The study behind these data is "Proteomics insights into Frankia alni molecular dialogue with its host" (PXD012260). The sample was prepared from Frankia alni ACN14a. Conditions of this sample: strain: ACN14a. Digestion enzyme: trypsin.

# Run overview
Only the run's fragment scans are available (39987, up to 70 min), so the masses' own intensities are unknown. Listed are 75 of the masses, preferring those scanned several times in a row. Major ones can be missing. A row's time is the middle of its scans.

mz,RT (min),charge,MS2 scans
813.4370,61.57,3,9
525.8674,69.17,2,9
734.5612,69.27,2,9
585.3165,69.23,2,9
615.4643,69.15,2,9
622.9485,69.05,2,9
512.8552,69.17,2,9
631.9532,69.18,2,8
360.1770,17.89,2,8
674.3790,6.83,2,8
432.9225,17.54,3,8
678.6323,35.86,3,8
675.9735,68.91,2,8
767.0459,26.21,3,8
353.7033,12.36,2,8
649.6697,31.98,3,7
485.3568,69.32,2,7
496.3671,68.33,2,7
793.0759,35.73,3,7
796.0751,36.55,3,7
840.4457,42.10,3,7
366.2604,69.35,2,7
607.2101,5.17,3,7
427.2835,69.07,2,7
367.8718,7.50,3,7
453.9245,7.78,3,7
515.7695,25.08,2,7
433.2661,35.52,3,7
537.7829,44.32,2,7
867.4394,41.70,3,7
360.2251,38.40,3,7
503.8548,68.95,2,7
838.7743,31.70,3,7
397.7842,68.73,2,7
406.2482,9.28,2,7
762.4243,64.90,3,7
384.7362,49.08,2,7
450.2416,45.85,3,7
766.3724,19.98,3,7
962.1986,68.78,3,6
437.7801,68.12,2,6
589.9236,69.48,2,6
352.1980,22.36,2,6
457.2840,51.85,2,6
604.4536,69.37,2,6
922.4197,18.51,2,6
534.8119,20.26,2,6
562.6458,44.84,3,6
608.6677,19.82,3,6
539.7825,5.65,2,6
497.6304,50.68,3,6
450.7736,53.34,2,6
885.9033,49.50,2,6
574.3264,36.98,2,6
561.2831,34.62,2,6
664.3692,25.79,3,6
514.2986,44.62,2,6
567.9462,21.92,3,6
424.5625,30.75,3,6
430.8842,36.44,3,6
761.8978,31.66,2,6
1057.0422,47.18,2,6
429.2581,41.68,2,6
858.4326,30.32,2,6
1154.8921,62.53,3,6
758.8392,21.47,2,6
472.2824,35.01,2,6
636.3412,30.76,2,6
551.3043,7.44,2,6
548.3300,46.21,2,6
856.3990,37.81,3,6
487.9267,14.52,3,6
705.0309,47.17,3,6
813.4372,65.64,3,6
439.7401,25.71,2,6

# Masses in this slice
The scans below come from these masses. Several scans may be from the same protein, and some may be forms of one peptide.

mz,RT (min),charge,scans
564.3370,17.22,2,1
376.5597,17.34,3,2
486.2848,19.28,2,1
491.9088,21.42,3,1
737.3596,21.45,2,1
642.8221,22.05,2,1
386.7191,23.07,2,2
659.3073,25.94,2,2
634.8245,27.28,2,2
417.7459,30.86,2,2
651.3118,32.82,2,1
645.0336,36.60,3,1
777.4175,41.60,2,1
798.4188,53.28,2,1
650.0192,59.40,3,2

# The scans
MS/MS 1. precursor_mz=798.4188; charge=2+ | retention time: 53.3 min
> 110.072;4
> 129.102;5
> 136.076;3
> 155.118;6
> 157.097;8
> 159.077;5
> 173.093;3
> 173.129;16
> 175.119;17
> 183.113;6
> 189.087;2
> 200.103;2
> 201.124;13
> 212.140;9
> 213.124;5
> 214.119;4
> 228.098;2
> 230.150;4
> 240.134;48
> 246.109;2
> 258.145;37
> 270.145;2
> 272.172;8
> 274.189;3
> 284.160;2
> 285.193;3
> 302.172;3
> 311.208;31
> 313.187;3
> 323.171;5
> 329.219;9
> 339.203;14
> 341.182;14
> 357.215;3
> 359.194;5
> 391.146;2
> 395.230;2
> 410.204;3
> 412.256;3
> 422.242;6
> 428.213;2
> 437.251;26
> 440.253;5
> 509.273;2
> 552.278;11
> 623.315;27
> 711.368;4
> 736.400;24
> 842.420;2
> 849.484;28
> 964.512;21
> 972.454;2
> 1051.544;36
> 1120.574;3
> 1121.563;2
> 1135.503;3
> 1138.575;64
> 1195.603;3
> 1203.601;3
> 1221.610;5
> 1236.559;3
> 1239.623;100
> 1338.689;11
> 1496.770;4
Labelled peaks: 175.12 (y1), 274.19 (y2), 437.25 (y3), 552.28 (y4), 623.32 (y5), 736.40 (y6), 849.48 (y7), 964.51 (y8), 1051.54 (y9), 1138.58 (y10), 1239.62 (y11), 1338.69 (y12), 1496.77 (y14), 157.10 (b2), 258.15 (b3), 357.22 (b4), 1120.57 (y10-H2O), 1221.61 (y11-H2O), 711.37 (y13-H2O++), 240.13 (b3-H2O), 339.20 (b4-H2O), 440.25 (b5-H2O), 842.42 (b9-H2O), 129.10 (a2), 230.15 (a3), 329.22 (a4), 159.08 (int GT), 173.13 (int TV-CO), 183.11 (int TV-H2O), 189.09 (int TS), 201.12 (int TV), 284.16 (int TVT-H2O), 302.17 (int TVT), 359.19 (int GTVT), 391.15 (int TSSD), 136.08 (immonium Y)
Assignment: VGTVTSSDLLADYVR
Match probability: 99%
Source protein: Phosphohexose mutases (manB, Q0RR89)

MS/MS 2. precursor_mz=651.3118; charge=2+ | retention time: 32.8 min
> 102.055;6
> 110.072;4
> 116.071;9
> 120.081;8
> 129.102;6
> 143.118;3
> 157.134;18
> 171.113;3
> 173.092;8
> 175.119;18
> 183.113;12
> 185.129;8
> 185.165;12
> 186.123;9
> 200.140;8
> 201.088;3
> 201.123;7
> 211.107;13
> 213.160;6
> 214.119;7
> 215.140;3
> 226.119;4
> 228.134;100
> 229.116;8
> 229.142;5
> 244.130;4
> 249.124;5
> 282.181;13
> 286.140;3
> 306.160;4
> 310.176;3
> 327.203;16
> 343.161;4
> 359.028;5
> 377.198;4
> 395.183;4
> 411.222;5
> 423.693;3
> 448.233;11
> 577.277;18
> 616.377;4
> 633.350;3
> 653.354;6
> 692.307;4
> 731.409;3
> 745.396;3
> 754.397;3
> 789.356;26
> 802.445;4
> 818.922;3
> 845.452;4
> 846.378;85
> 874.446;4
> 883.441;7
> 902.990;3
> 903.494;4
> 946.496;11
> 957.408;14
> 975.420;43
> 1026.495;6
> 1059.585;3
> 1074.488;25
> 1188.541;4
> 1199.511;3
Labelled peaks: 175.12 (y1), 306.16 (y2), 377.20 (y3), 448.23 (y4), 577.28 (y5), 692.31 (y6), 789.36 (y7), 395.18 (y7++), 846.38 (y8), 423.69 (y8++), 975.42 (y9), 1074.49 (y10), 1188.54 (y11), 228.13 (b2), 327.20 (b3), 957.41 (y9-H2O), 211.11 (b2-NH3), 310.18 (b3-NH3), 200.14 (a2), 173.09 (int EA-CO), 186.12 (int NV-CO), 201.09 (int EA), 214.12 (int NV), 286.14 (int VEG), 343.16 (int NVE), 102.06 (immonium E)
Assignment: LNVEGPDEAAMR
Match probability: 99%
Source protein: Phosphohexose mutases (manB, Q0RR89)

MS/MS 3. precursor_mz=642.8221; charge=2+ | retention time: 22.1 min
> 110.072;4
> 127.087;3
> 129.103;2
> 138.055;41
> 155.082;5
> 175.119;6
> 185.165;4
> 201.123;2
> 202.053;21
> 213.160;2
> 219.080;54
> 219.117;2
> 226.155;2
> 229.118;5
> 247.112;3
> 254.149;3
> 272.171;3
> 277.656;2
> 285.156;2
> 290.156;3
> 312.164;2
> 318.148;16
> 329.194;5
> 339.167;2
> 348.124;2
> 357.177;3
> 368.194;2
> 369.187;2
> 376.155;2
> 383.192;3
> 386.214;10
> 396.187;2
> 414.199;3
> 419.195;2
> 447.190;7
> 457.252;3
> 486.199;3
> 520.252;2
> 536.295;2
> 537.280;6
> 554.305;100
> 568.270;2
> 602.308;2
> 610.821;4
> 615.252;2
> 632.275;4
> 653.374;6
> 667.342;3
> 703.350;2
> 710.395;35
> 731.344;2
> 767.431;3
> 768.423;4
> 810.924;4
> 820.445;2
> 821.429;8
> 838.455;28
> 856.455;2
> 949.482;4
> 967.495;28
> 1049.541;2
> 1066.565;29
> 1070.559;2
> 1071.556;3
Labelled peaks: 175.12 (y1), 329.19 (y3), 386.21 (y4), 457.25 (y5), 554.31 (y6), 277.66 (y6++), 653.37 (y7), 710.40 (y8), 838.46 (y9), 967.50 (y10), 1066.57 (y11), 219.08 (b2), 318.15 (b3), 447.19 (b4), 632.28 (b6), 731.34 (b7), 312.16 (y3-NH3), 369.19 (y4-NH3), 537.28 (y6-NH3), 821.43 (y9-NH3), 949.48 (y10-H2O), 1049.54 (y11-NH3), 155.08 (b2-CH4SO), 254.15 (b3-CH4SO), 383.19 (b4-CH4SO), 568.27 (b6-CH4SO), 667.34 (b7-CH4SO), 290.16 (a3), 419.20 (a4), 703.35 (a7), 610.82 (parent-CH4SO++), 201.12 (int VE-CO), 219.12 (int M(ox)V-CO), 229.12 (int VE), 247.11 (int M(ox)V), 285.16 (int QGV), 339.17 (int VEQ-H2O), 357.18 (int VEQ), 376.16 (int M(ox)VE), 414.20 (int VEQG)
Assignment: AM(ox)VEQGVPAGPGR
Match probability: 99%
Source protein: Phosphohexose mutases (manB, Q0RR89)

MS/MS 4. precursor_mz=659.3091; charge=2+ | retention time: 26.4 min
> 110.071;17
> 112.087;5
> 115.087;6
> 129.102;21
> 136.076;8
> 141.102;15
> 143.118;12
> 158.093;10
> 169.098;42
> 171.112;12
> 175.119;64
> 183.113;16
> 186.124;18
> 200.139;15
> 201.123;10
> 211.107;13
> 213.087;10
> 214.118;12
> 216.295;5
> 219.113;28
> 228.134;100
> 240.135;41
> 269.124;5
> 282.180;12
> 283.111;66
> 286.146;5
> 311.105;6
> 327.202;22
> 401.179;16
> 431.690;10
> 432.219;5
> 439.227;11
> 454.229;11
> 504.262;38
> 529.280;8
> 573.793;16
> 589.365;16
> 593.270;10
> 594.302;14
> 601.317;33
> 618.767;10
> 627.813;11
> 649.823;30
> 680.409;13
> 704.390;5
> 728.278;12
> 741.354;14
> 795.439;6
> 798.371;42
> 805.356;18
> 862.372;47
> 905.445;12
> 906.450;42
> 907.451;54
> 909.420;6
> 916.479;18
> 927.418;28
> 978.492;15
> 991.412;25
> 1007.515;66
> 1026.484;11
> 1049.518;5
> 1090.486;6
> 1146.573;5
Compared with scan 2, this peptide measures about 15.99 Da heavier. The peaks in common include scan 2's b2, b3 and y1. Shifted by that mass, divided by the ion's charge: that scan's y5 to 593.27, y7 to 805.36, y8 to 862.37, y8++ to 431.69, y9 to 991.41.
Labelled peaks: 175.12 (y1), 593.27 (y5), 805.36 (y7), 862.37 (y8), 431.69 (y8++), 991.41 (y9), 1090.49 (y10), 228.13 (b2), 327.20 (b3), 158.09 (y1-NH3), 741.35 (y7-CH4SO), 798.37 (y8-CH4SO), 927.42 (y9-CH4SO), 1026.48 (y10-CH4SO), 211.11 (b2-NH3), 200.14 (a2), 112.09 (immonium R-NH3)
Assignment: LNVEGPDEAAM(ox)R
Match probability: 99%
Source protein: Phosphohexose mutases (manB, Q0RR89)

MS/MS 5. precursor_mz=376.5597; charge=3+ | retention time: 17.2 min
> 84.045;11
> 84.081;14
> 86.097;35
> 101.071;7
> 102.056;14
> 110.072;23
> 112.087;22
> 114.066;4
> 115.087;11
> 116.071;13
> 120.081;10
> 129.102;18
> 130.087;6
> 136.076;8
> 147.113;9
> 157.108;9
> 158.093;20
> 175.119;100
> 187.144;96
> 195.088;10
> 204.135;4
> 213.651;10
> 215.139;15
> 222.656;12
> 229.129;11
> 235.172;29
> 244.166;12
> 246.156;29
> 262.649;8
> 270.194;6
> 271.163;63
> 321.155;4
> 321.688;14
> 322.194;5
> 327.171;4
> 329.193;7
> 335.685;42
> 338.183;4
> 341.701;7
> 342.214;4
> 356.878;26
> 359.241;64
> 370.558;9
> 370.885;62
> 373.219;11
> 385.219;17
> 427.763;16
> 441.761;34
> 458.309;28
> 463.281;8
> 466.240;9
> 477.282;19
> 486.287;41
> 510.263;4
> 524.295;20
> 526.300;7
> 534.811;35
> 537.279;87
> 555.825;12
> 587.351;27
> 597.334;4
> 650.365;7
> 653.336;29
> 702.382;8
Labelled peaks: 175.12 (y1), 246.16 (y2), 359.24 (y3), 458.31 (y4), 587.35 (y5), 702.38 (y6), 486.29 (y8++), 270.19 (b2), 213.65 (b3++), 271.16 (b4++), 335.69 (b5++), 385.22 (b6++), 441.76 (b7++), 477.28 (b8++), 157.11 (y1-H2O), 158.09 (y1-NH3), 229.13 (y2-NH3), 342.21 (y3-NH3), 524.30 (b4-NH3), 262.65 (b4-NH3++), 653.34 (b5-NH3), 327.17 (b5-NH3++), 370.56 (parent-H2O+++), 370.89 (parent-NH3+++), 84.05 (immonium E-H2O), 86.10 (immonium L/I), 102.06 (immonium E), 112.09 (immonium R-NH3)
Assignment: RLRDEVLAR
Match probability: 99%
Source protein: Phosphohexose mutases (manB, Q0RR89)

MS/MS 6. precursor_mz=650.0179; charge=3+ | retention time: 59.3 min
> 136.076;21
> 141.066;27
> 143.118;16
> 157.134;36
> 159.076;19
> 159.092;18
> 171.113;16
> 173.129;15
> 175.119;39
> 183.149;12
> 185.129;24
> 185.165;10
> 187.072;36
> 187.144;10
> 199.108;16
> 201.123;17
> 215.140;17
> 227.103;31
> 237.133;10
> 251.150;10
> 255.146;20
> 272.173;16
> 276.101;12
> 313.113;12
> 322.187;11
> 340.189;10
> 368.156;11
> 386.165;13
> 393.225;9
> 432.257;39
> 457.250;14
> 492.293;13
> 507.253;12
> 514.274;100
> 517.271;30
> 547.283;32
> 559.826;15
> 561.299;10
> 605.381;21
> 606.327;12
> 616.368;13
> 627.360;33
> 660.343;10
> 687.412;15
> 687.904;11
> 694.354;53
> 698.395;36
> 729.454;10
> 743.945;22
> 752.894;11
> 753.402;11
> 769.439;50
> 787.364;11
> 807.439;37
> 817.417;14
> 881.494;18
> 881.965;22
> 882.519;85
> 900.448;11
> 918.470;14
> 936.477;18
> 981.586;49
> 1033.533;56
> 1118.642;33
Labelled peaks: 175.12 (y1), 272.17 (y2), 457.25 (y4), 514.27 (y5), 627.36 (y6), 698.40 (y7), 769.44 (y8), 882.52 (y9), 981.59 (y10), 1118.64 (y11), 559.83 (y11++), 616.37 (y12++), 687.41 (y14++), 743.95 (y15++), 881.49 (y18++), 187.07 (b2), 255.15 (y2-NH3), 313.11 (b4-H2O), 159.08 (a2), 143.12 (int LG-CO), 157.13 (int LA-CO), 171.11 (int LG), 185.13 (int LA), 237.13 (int HV), 251.15 (int LH), 276.10 (int SGM), 322.19 (int ALH), 393.23 (int AALH)
Assignment: ADSGMLAALHVLAALGGQPR
Match probability: 99%
Source protein: Phosphohexose mutases (manB, Q0RR89)

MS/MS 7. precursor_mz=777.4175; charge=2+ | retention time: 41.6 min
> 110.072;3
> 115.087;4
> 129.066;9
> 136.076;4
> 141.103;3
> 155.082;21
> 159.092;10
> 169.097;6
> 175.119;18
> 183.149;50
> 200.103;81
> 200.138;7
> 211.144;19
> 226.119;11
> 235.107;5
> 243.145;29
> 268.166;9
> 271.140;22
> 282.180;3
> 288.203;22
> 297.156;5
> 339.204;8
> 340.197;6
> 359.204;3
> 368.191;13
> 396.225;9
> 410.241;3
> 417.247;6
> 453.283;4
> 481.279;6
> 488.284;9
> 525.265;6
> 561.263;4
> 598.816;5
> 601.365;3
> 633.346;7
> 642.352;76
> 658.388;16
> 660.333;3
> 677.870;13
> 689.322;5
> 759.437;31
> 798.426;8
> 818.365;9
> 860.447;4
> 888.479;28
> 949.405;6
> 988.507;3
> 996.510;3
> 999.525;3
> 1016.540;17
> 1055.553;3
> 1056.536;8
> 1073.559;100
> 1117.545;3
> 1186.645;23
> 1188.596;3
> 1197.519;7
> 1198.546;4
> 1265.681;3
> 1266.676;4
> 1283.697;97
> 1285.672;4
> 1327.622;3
Labelled peaks: 175.12 (y1), 288.20 (y2), 417.25 (y3), 488.28 (y4), 601.37 (y5), 658.39 (y6), 759.44 (y7), 888.48 (y8), 1016.54 (y9), 1073.56 (y10), 1186.65 (y11), 1283.70 (y12), 642.35 (y12++), 677.87 (y13++), 129.07 (b2), 200.10 (b3), 271.14 (b4), 368.19 (b5), 481.28 (b6), 1055.55 (y10-H2O), 1056.54 (y10-NH3), 1265.68 (y12-H2O), 1266.68 (y12-NH3), 633.35 (y12-H2O++), 243.15 (a4), 340.20 (a5), 453.28 (a6), 141.10 (int AP-CO), 169.10 (int AP), 183.15 (int PI-CO), 211.14 (int PI), 268.17 (int PIG), 282.18 (int API), 297.16 (int GAAP), 339.20 (int APIG), 396.23 (int PIGQ), 525.27 (int PIGQE)
Assignment: AGAAPIGQETGLAEIR
Match probability: 99%
Source protein: Phosphohexose mutases (manB, Q0RR89)
Likely co-fragmented peptide: IGEVHEGGATMDWMEQEQER, 3+, precursor 778.00. Ions: 561.26 (y4), 689.32 (y5), 818.37 (y6), 949.41 (y7), 1197.52 (b12)

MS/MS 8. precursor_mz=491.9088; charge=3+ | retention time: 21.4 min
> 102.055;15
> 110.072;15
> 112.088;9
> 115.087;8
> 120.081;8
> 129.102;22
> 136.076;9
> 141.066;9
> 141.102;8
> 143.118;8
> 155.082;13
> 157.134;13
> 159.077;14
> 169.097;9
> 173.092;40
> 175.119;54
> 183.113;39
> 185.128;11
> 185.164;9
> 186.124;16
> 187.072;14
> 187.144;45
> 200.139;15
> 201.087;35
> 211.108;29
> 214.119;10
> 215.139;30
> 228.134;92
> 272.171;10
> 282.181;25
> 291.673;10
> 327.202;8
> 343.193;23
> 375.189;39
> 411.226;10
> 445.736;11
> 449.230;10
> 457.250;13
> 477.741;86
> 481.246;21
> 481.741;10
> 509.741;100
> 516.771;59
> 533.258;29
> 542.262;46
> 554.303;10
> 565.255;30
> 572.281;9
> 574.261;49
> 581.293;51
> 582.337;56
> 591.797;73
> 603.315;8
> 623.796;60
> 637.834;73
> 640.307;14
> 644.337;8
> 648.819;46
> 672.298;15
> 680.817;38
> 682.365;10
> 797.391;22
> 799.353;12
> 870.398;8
Compared with scan 4, the neutral mass is about 156.10 Da heavier. The peaks in common include scan 4's b2, b3 and y1. Moved by the same mass, divided by the ion's charge: that scan's y8++ to 509.74 (y9++ here).
Labelled peaks: 175.12 (y1), 375.19 (y6++), 509.74 (y9++), 574.26 (y10++), 623.80 (y11++), 680.82 (y12++), 228.13 (b2), 327.20 (b3), 343.19 (y6-CH4SO++), 477.74 (y9-CH4SO++), 542.26 (y10-CH4SO++), 565.26 (y10-H2O++), 591.80 (y11-CH4SO++), 648.82 (y12-CH4SO++), 672.30 (y12-NH3++), 211.11 (b2-NH3), 200.14 (a2), 102.06 (immonium E), 112.09 (immonium R-NH3)
Assignment: LNVEGPDEAAM(ox)RR
Match probability: 99%
Source protein: Phosphohexose mutases (manB, Q0RR89)

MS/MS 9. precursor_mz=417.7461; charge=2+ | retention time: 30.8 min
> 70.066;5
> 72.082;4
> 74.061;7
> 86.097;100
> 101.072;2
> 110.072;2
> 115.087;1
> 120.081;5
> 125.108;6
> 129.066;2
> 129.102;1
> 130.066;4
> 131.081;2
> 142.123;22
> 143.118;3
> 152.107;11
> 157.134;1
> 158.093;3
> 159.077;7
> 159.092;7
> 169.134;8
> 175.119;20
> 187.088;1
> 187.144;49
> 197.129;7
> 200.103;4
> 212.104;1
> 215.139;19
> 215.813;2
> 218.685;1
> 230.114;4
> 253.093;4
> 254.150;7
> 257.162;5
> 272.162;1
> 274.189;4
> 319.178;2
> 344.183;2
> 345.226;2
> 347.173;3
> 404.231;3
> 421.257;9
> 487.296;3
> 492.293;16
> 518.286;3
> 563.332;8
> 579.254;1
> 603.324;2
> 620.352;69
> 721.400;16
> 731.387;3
Labelled peaks: 175.12 (y1), 274.19 (y2), 421.26 (y3), 492.29 (y4), 563.33 (y5), 620.35 (y6), 721.40 (y7), 215.14 (b2), 272.16 (b3), 158.09 (y1-NH3), 257.16 (y2-NH3), 404.23 (y3-NH3), 603.32 (y6-NH3), 197.13 (b2-H2O), 254.15 (b3-H2O), 187.14 (a2), 101.07 (int GA-CO), 129.07 (int GA), 131.08 (int TG-CO), 159.08 (int TG), 200.10 (int GAA), 212.10 (int TGA-H2O), 230.11 (int TGA), 347.17 (int GAAF), 72.08 (immonium V), 74.06 (immonium T), 86.10 (immonium L/I), 120.08 (immonium F)
Assignment: LTGAAFVR
Match probability: 99%
Source protein: Phosphohexose mutases (manB, Q0RR89)

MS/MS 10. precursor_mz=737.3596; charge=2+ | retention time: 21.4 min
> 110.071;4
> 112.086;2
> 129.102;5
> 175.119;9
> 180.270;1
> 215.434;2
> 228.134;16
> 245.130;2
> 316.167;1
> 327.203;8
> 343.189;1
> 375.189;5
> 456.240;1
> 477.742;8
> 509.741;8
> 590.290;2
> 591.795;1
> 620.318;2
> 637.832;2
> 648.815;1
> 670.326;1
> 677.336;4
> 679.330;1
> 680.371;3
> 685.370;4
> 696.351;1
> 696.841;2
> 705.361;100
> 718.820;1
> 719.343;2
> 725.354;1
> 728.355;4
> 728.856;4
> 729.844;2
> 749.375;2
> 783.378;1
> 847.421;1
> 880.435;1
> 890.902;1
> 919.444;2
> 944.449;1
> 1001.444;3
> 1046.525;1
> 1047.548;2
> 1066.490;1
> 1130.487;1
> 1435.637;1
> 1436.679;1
The same neutral mass as scan 8, at another charge and at about the same time. Recurring here: that scan's b2, b3, y1, y6++ and y9++.
Labelled peaks: 175.12 (y1), 749.38 (y6), 375.19 (y6++), 509.74 (y9++), 228.13 (b2), 327.20 (b3), 456.24 (b4), 725.35 (b7), 685.37 (y6-CH4SO), 343.19 (y6-CH4SO++), 1001.44 (y9-NH3), 477.74 (y9-CH4SO++), 1130.49 (y10-NH3), 705.36 (parent-CH4SO++), 728.36 (parent-H2O++), 728.86 (parent-NH3++), 112.09 (immonium R-NH3)
Assignment: LNVEGPDEAAM(ox)RR
Match probability: 99%
Source protein: Phosphohexose mutases (manB, Q0RR89)

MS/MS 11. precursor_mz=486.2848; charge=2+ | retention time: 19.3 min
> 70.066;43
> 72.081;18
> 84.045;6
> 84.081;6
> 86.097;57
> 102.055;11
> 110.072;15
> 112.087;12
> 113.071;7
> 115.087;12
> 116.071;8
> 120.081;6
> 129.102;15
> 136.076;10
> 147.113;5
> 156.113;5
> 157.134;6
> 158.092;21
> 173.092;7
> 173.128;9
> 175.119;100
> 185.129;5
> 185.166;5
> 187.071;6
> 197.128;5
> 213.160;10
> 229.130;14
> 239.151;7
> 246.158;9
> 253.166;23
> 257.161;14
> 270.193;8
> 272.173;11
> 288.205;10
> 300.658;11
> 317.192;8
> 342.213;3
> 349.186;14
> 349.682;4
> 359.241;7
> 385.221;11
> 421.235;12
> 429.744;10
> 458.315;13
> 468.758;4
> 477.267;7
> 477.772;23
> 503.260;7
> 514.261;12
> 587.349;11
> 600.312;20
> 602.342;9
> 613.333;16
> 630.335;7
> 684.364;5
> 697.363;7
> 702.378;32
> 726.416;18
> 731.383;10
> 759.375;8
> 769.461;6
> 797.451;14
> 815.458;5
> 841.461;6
Relative to scan 5, the neutral mass is about 156.10 Da lighter. Shared peaks include that scan's y1, y2, y3, y4, y5 and y6.
Labelled peaks: 175.12 (y1), 246.16 (y2), 359.24 (y3), 458.32 (y4), 587.35 (y5), 702.38 (y6), 429.74 (y7++), 270.19 (b2), 385.22 (b3), 514.26 (b4), 613.33 (b5), 726.42 (b6), 797.45 (b7), 158.09 (y1-NH3), 229.13 (y2-NH3), 342.21 (y3-NH3), 684.36 (y6-H2O), 841.46 (y7-NH3), 421.24 (y7-NH3++), 253.17 (b2-NH3), 769.46 (a7), 477.77 (parent-NH3++), 157.13 (int LA-CO), 185.13 (int LA), 185.17 (int VL-CO), 213.16 (int VL), 72.08 (immonium V), 84.05 (immonium E-H2O), 86.10 (immonium L/I), 102.06 (immonium E), 112.09 (immonium R-NH3)
Assignment: LRDEVLAR
Match probability: 99%
Source protein: Phosphohexose mutases (manB, Q0RR89)

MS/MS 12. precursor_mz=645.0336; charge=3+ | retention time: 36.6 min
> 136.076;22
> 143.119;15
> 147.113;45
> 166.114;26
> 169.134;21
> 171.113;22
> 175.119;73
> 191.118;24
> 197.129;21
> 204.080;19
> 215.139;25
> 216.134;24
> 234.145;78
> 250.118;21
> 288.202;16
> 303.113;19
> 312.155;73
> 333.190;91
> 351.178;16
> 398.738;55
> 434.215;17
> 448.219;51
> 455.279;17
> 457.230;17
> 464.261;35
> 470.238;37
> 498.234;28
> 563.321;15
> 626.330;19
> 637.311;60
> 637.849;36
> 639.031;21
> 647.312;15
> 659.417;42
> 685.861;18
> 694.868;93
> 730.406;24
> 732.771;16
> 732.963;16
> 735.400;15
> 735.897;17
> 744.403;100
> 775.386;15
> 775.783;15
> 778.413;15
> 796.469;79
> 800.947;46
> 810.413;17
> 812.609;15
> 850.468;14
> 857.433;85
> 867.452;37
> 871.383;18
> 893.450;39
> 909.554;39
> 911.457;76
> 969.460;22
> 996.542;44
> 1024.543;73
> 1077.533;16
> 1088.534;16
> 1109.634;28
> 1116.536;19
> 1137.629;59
Labelled peaks: 147.11 (y1), 234.15 (y2), 796.47 (y7), 398.74 (y7++), 909.55 (y8), 455.28 (y8++), 810.41 (b8), 911.46 (b9), 1024.54 (b10), 1137.63 (b11), 637.85 (b12++), 694.87 (b13++), 744.40 (b14++), 800.95 (b15++), 216.13 (y2-H2O), 893.45 (b9-H2O), 685.86 (b13-H2O++), 735.40 (b14-H2O++), 735.90 (b14-NH3++), 215.14 (a2), 1109.63 (a11), 639.03 (parent-H2O+++), 351.18 (int HNV), 464.26 (int IHNV)
Assignment: ELAREPGGTIIHNVIVSK
Match probability: 99%
Source protein: Phosphohexose mutases (manB, Q0RR89)

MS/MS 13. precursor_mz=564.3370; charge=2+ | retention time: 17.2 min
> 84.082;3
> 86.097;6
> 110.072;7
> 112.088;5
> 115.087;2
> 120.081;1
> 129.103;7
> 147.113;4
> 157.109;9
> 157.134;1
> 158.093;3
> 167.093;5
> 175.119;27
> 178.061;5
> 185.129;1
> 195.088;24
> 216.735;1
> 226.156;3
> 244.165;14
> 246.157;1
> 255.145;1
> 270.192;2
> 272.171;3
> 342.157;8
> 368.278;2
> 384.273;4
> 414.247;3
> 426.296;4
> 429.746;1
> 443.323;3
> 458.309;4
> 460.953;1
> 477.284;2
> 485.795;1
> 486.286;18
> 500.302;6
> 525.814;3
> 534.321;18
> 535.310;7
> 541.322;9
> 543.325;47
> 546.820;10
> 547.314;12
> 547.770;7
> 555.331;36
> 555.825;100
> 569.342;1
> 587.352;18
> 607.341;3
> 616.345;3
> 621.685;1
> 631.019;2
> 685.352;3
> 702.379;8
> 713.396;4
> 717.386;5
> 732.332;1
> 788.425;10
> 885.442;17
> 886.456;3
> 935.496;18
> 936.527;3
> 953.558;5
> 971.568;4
The same neutral mass as scan 5, in a different charge state and at about the same time. Shared peaks include that scan's b2, b8++, y1, y2, y4, y5, y6 and y8++.
Labelled peaks: 175.12 (y1), 246.16 (y2), 458.31 (y4), 587.35 (y5), 702.38 (y6), 429.75 (y7++), 971.57 (y8), 486.29 (y8++), 270.19 (b2), 426.30 (b3), 541.32 (b4), 953.56 (b8), 477.28 (b8++), 157.11 (y1-H2O), 158.09 (y1-NH3), 569.34 (y5-H2O), 685.35 (y6-NH3), 936.53 (b8-NH3), 555.33 (parent-H2O++), 555.83 (parent-NH3++), 157.13 (int LA-CO), 185.13 (int LA), 86.10 (immonium L/I), 112.09 (immonium R-NH3)
Assignment: RLRDEVLAR
Match probability: 99%
Source protein: Phosphohexose mutases (manB, Q0RR89)
Likely co-fragmented peptide: GHFATSGVTPR, 2+, precursor 565.29. Ions: 195.09 (b2), 272.17 (y2), 342.16 (b3), 616.35 (y6), 717.39 (y7), 788.43 (y8), 935.50 (y9)

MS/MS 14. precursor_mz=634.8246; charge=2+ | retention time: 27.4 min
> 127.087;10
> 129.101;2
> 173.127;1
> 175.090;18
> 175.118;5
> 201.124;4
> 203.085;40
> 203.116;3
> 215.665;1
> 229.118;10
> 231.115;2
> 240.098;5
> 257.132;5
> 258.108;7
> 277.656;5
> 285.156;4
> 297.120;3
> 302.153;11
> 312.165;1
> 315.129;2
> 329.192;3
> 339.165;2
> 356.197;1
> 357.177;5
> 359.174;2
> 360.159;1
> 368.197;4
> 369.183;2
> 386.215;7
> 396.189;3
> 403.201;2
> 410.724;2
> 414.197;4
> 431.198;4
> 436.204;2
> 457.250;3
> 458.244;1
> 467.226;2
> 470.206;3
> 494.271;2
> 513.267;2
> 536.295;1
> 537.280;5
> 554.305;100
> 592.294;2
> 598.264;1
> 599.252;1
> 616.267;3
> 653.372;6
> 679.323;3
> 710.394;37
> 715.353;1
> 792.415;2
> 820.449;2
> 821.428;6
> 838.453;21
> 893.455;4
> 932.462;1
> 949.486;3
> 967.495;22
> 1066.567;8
Against scan 3, this peptide measures about 15.99 Da lighter. The peaks in common include scan 3's y5, y6, y6++, y7, y8, y9, y10 and y11. Moved by the same mass: scan 3's b2 to 203.09, b3 to 302.15, b4 to 431.20.
Labelled peaks: 175.12 (y1), 329.19 (y3), 386.22 (y4), 457.25 (y5), 554.31 (y6), 277.66 (y6++), 653.37 (y7), 710.39 (y8), 838.45 (y9), 967.50 (y10), 1066.57 (y11), 203.09 (b2), 302.15 (b3), 431.20 (b4), 312.17 (y3-NH3), 537.28 (y6-NH3), 821.43 (y9-NH3), 949.49 (y10-H2O), 598.26 (b6-H2O), 599.25 (b6-NH3), 175.09 (a2), 403.20 (a4), 201.12 (int VE-CO), 229.12 (int VE), 231.12 (int MV), 240.10 (int EQ-H2O), 258.11 (int EQ), 285.16 (int QGV), 297.12 (int EQG-H2O), 315.13 (int EQG), 339.17 (int VEQ-H2O), 357.18 (int VEQ), 360.16 (int MVE), 414.20 (int VEQG)
Assignment: AMVEQGVPAGPGR
Match probability: 99%
Source protein: Phosphohexose mutases (manB, Q0RR89)

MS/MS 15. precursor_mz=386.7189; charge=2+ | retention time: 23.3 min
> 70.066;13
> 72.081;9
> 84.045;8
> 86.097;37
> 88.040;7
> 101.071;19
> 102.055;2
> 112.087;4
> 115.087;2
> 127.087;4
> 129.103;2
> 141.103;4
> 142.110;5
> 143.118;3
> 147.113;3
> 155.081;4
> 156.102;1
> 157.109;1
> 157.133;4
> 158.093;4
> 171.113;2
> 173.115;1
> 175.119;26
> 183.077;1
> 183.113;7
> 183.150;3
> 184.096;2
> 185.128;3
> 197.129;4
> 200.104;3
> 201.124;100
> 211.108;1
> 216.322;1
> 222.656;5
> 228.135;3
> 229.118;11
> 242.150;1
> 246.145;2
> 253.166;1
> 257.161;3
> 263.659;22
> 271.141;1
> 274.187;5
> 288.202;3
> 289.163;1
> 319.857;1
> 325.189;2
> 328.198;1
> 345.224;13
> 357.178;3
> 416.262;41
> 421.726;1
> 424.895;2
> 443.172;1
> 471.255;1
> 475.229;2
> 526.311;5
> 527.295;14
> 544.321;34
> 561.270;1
Labelled peaks: 175.12 (y1), 274.19 (y2), 345.22 (y3), 416.26 (y4), 544.32 (y5), 229.12 (b2), 357.18 (b3), 157.11 (y1-H2O), 158.09 (y1-NH3), 257.16 (y2-NH3), 328.20 (y3-NH3), 527.30 (y5-NH3), 211.11 (b2-H2O), 88.04 (a1), 201.12 (a2), 143.12 (int AV-CO), 171.11 (int AV), 200.10 (int QA), 242.15 (int LQ), 271.14 (int QAA), 72.08 (immonium V), 84.05 (immonium Q-NH3), 86.10 (immonium L/I), 101.07 (immonium Q), 112.09 (immonium R-NH3)
Assignment: DLQAAVR
Match probability: 99%
Source protein: Phosphohexose mutases (manB, Q0RR89)

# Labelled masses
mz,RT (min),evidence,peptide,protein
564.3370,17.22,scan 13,RLRDEVLAR,manB
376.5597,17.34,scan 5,RLRDEVLAR,manB
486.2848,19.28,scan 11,LRDEVLAR,manB
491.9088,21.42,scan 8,LNVEGPDEAAM(ox)RR,manB
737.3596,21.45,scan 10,LNVEGPDEAAM(ox)RR,manB
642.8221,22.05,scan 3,AM(ox)VEQGVPAGPGR,manB
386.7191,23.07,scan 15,DLQAAVR,manB
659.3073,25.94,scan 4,LNVEGPDEAAM(ox)R,manB
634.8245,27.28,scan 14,AMVEQGVPAGPGR,manB
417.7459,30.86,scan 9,LTGAAFVR,manB
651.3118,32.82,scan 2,LNVEGPDEAAMR,manB
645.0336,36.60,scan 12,ELAREPGGTIIHNVIVSK,manB
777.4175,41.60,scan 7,AGAAPIGQETGLAEIR,manB
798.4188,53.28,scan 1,VGTVTSSDLLADYVR,manB
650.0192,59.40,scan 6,ADSGMLAALHVLAALGGQPR,manB

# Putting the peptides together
- Scans 1, 2, 3, 4, 5, 6, 7, 8, 9, 10, 11, 12, 13, 14 and 15: 11 peptides of Phosphohexose mutases (manB, Q0RR89). These scans cover residues 28-35, 112-155, 221-227, 267-284, 334-353 and 425-445 of its 452 residues.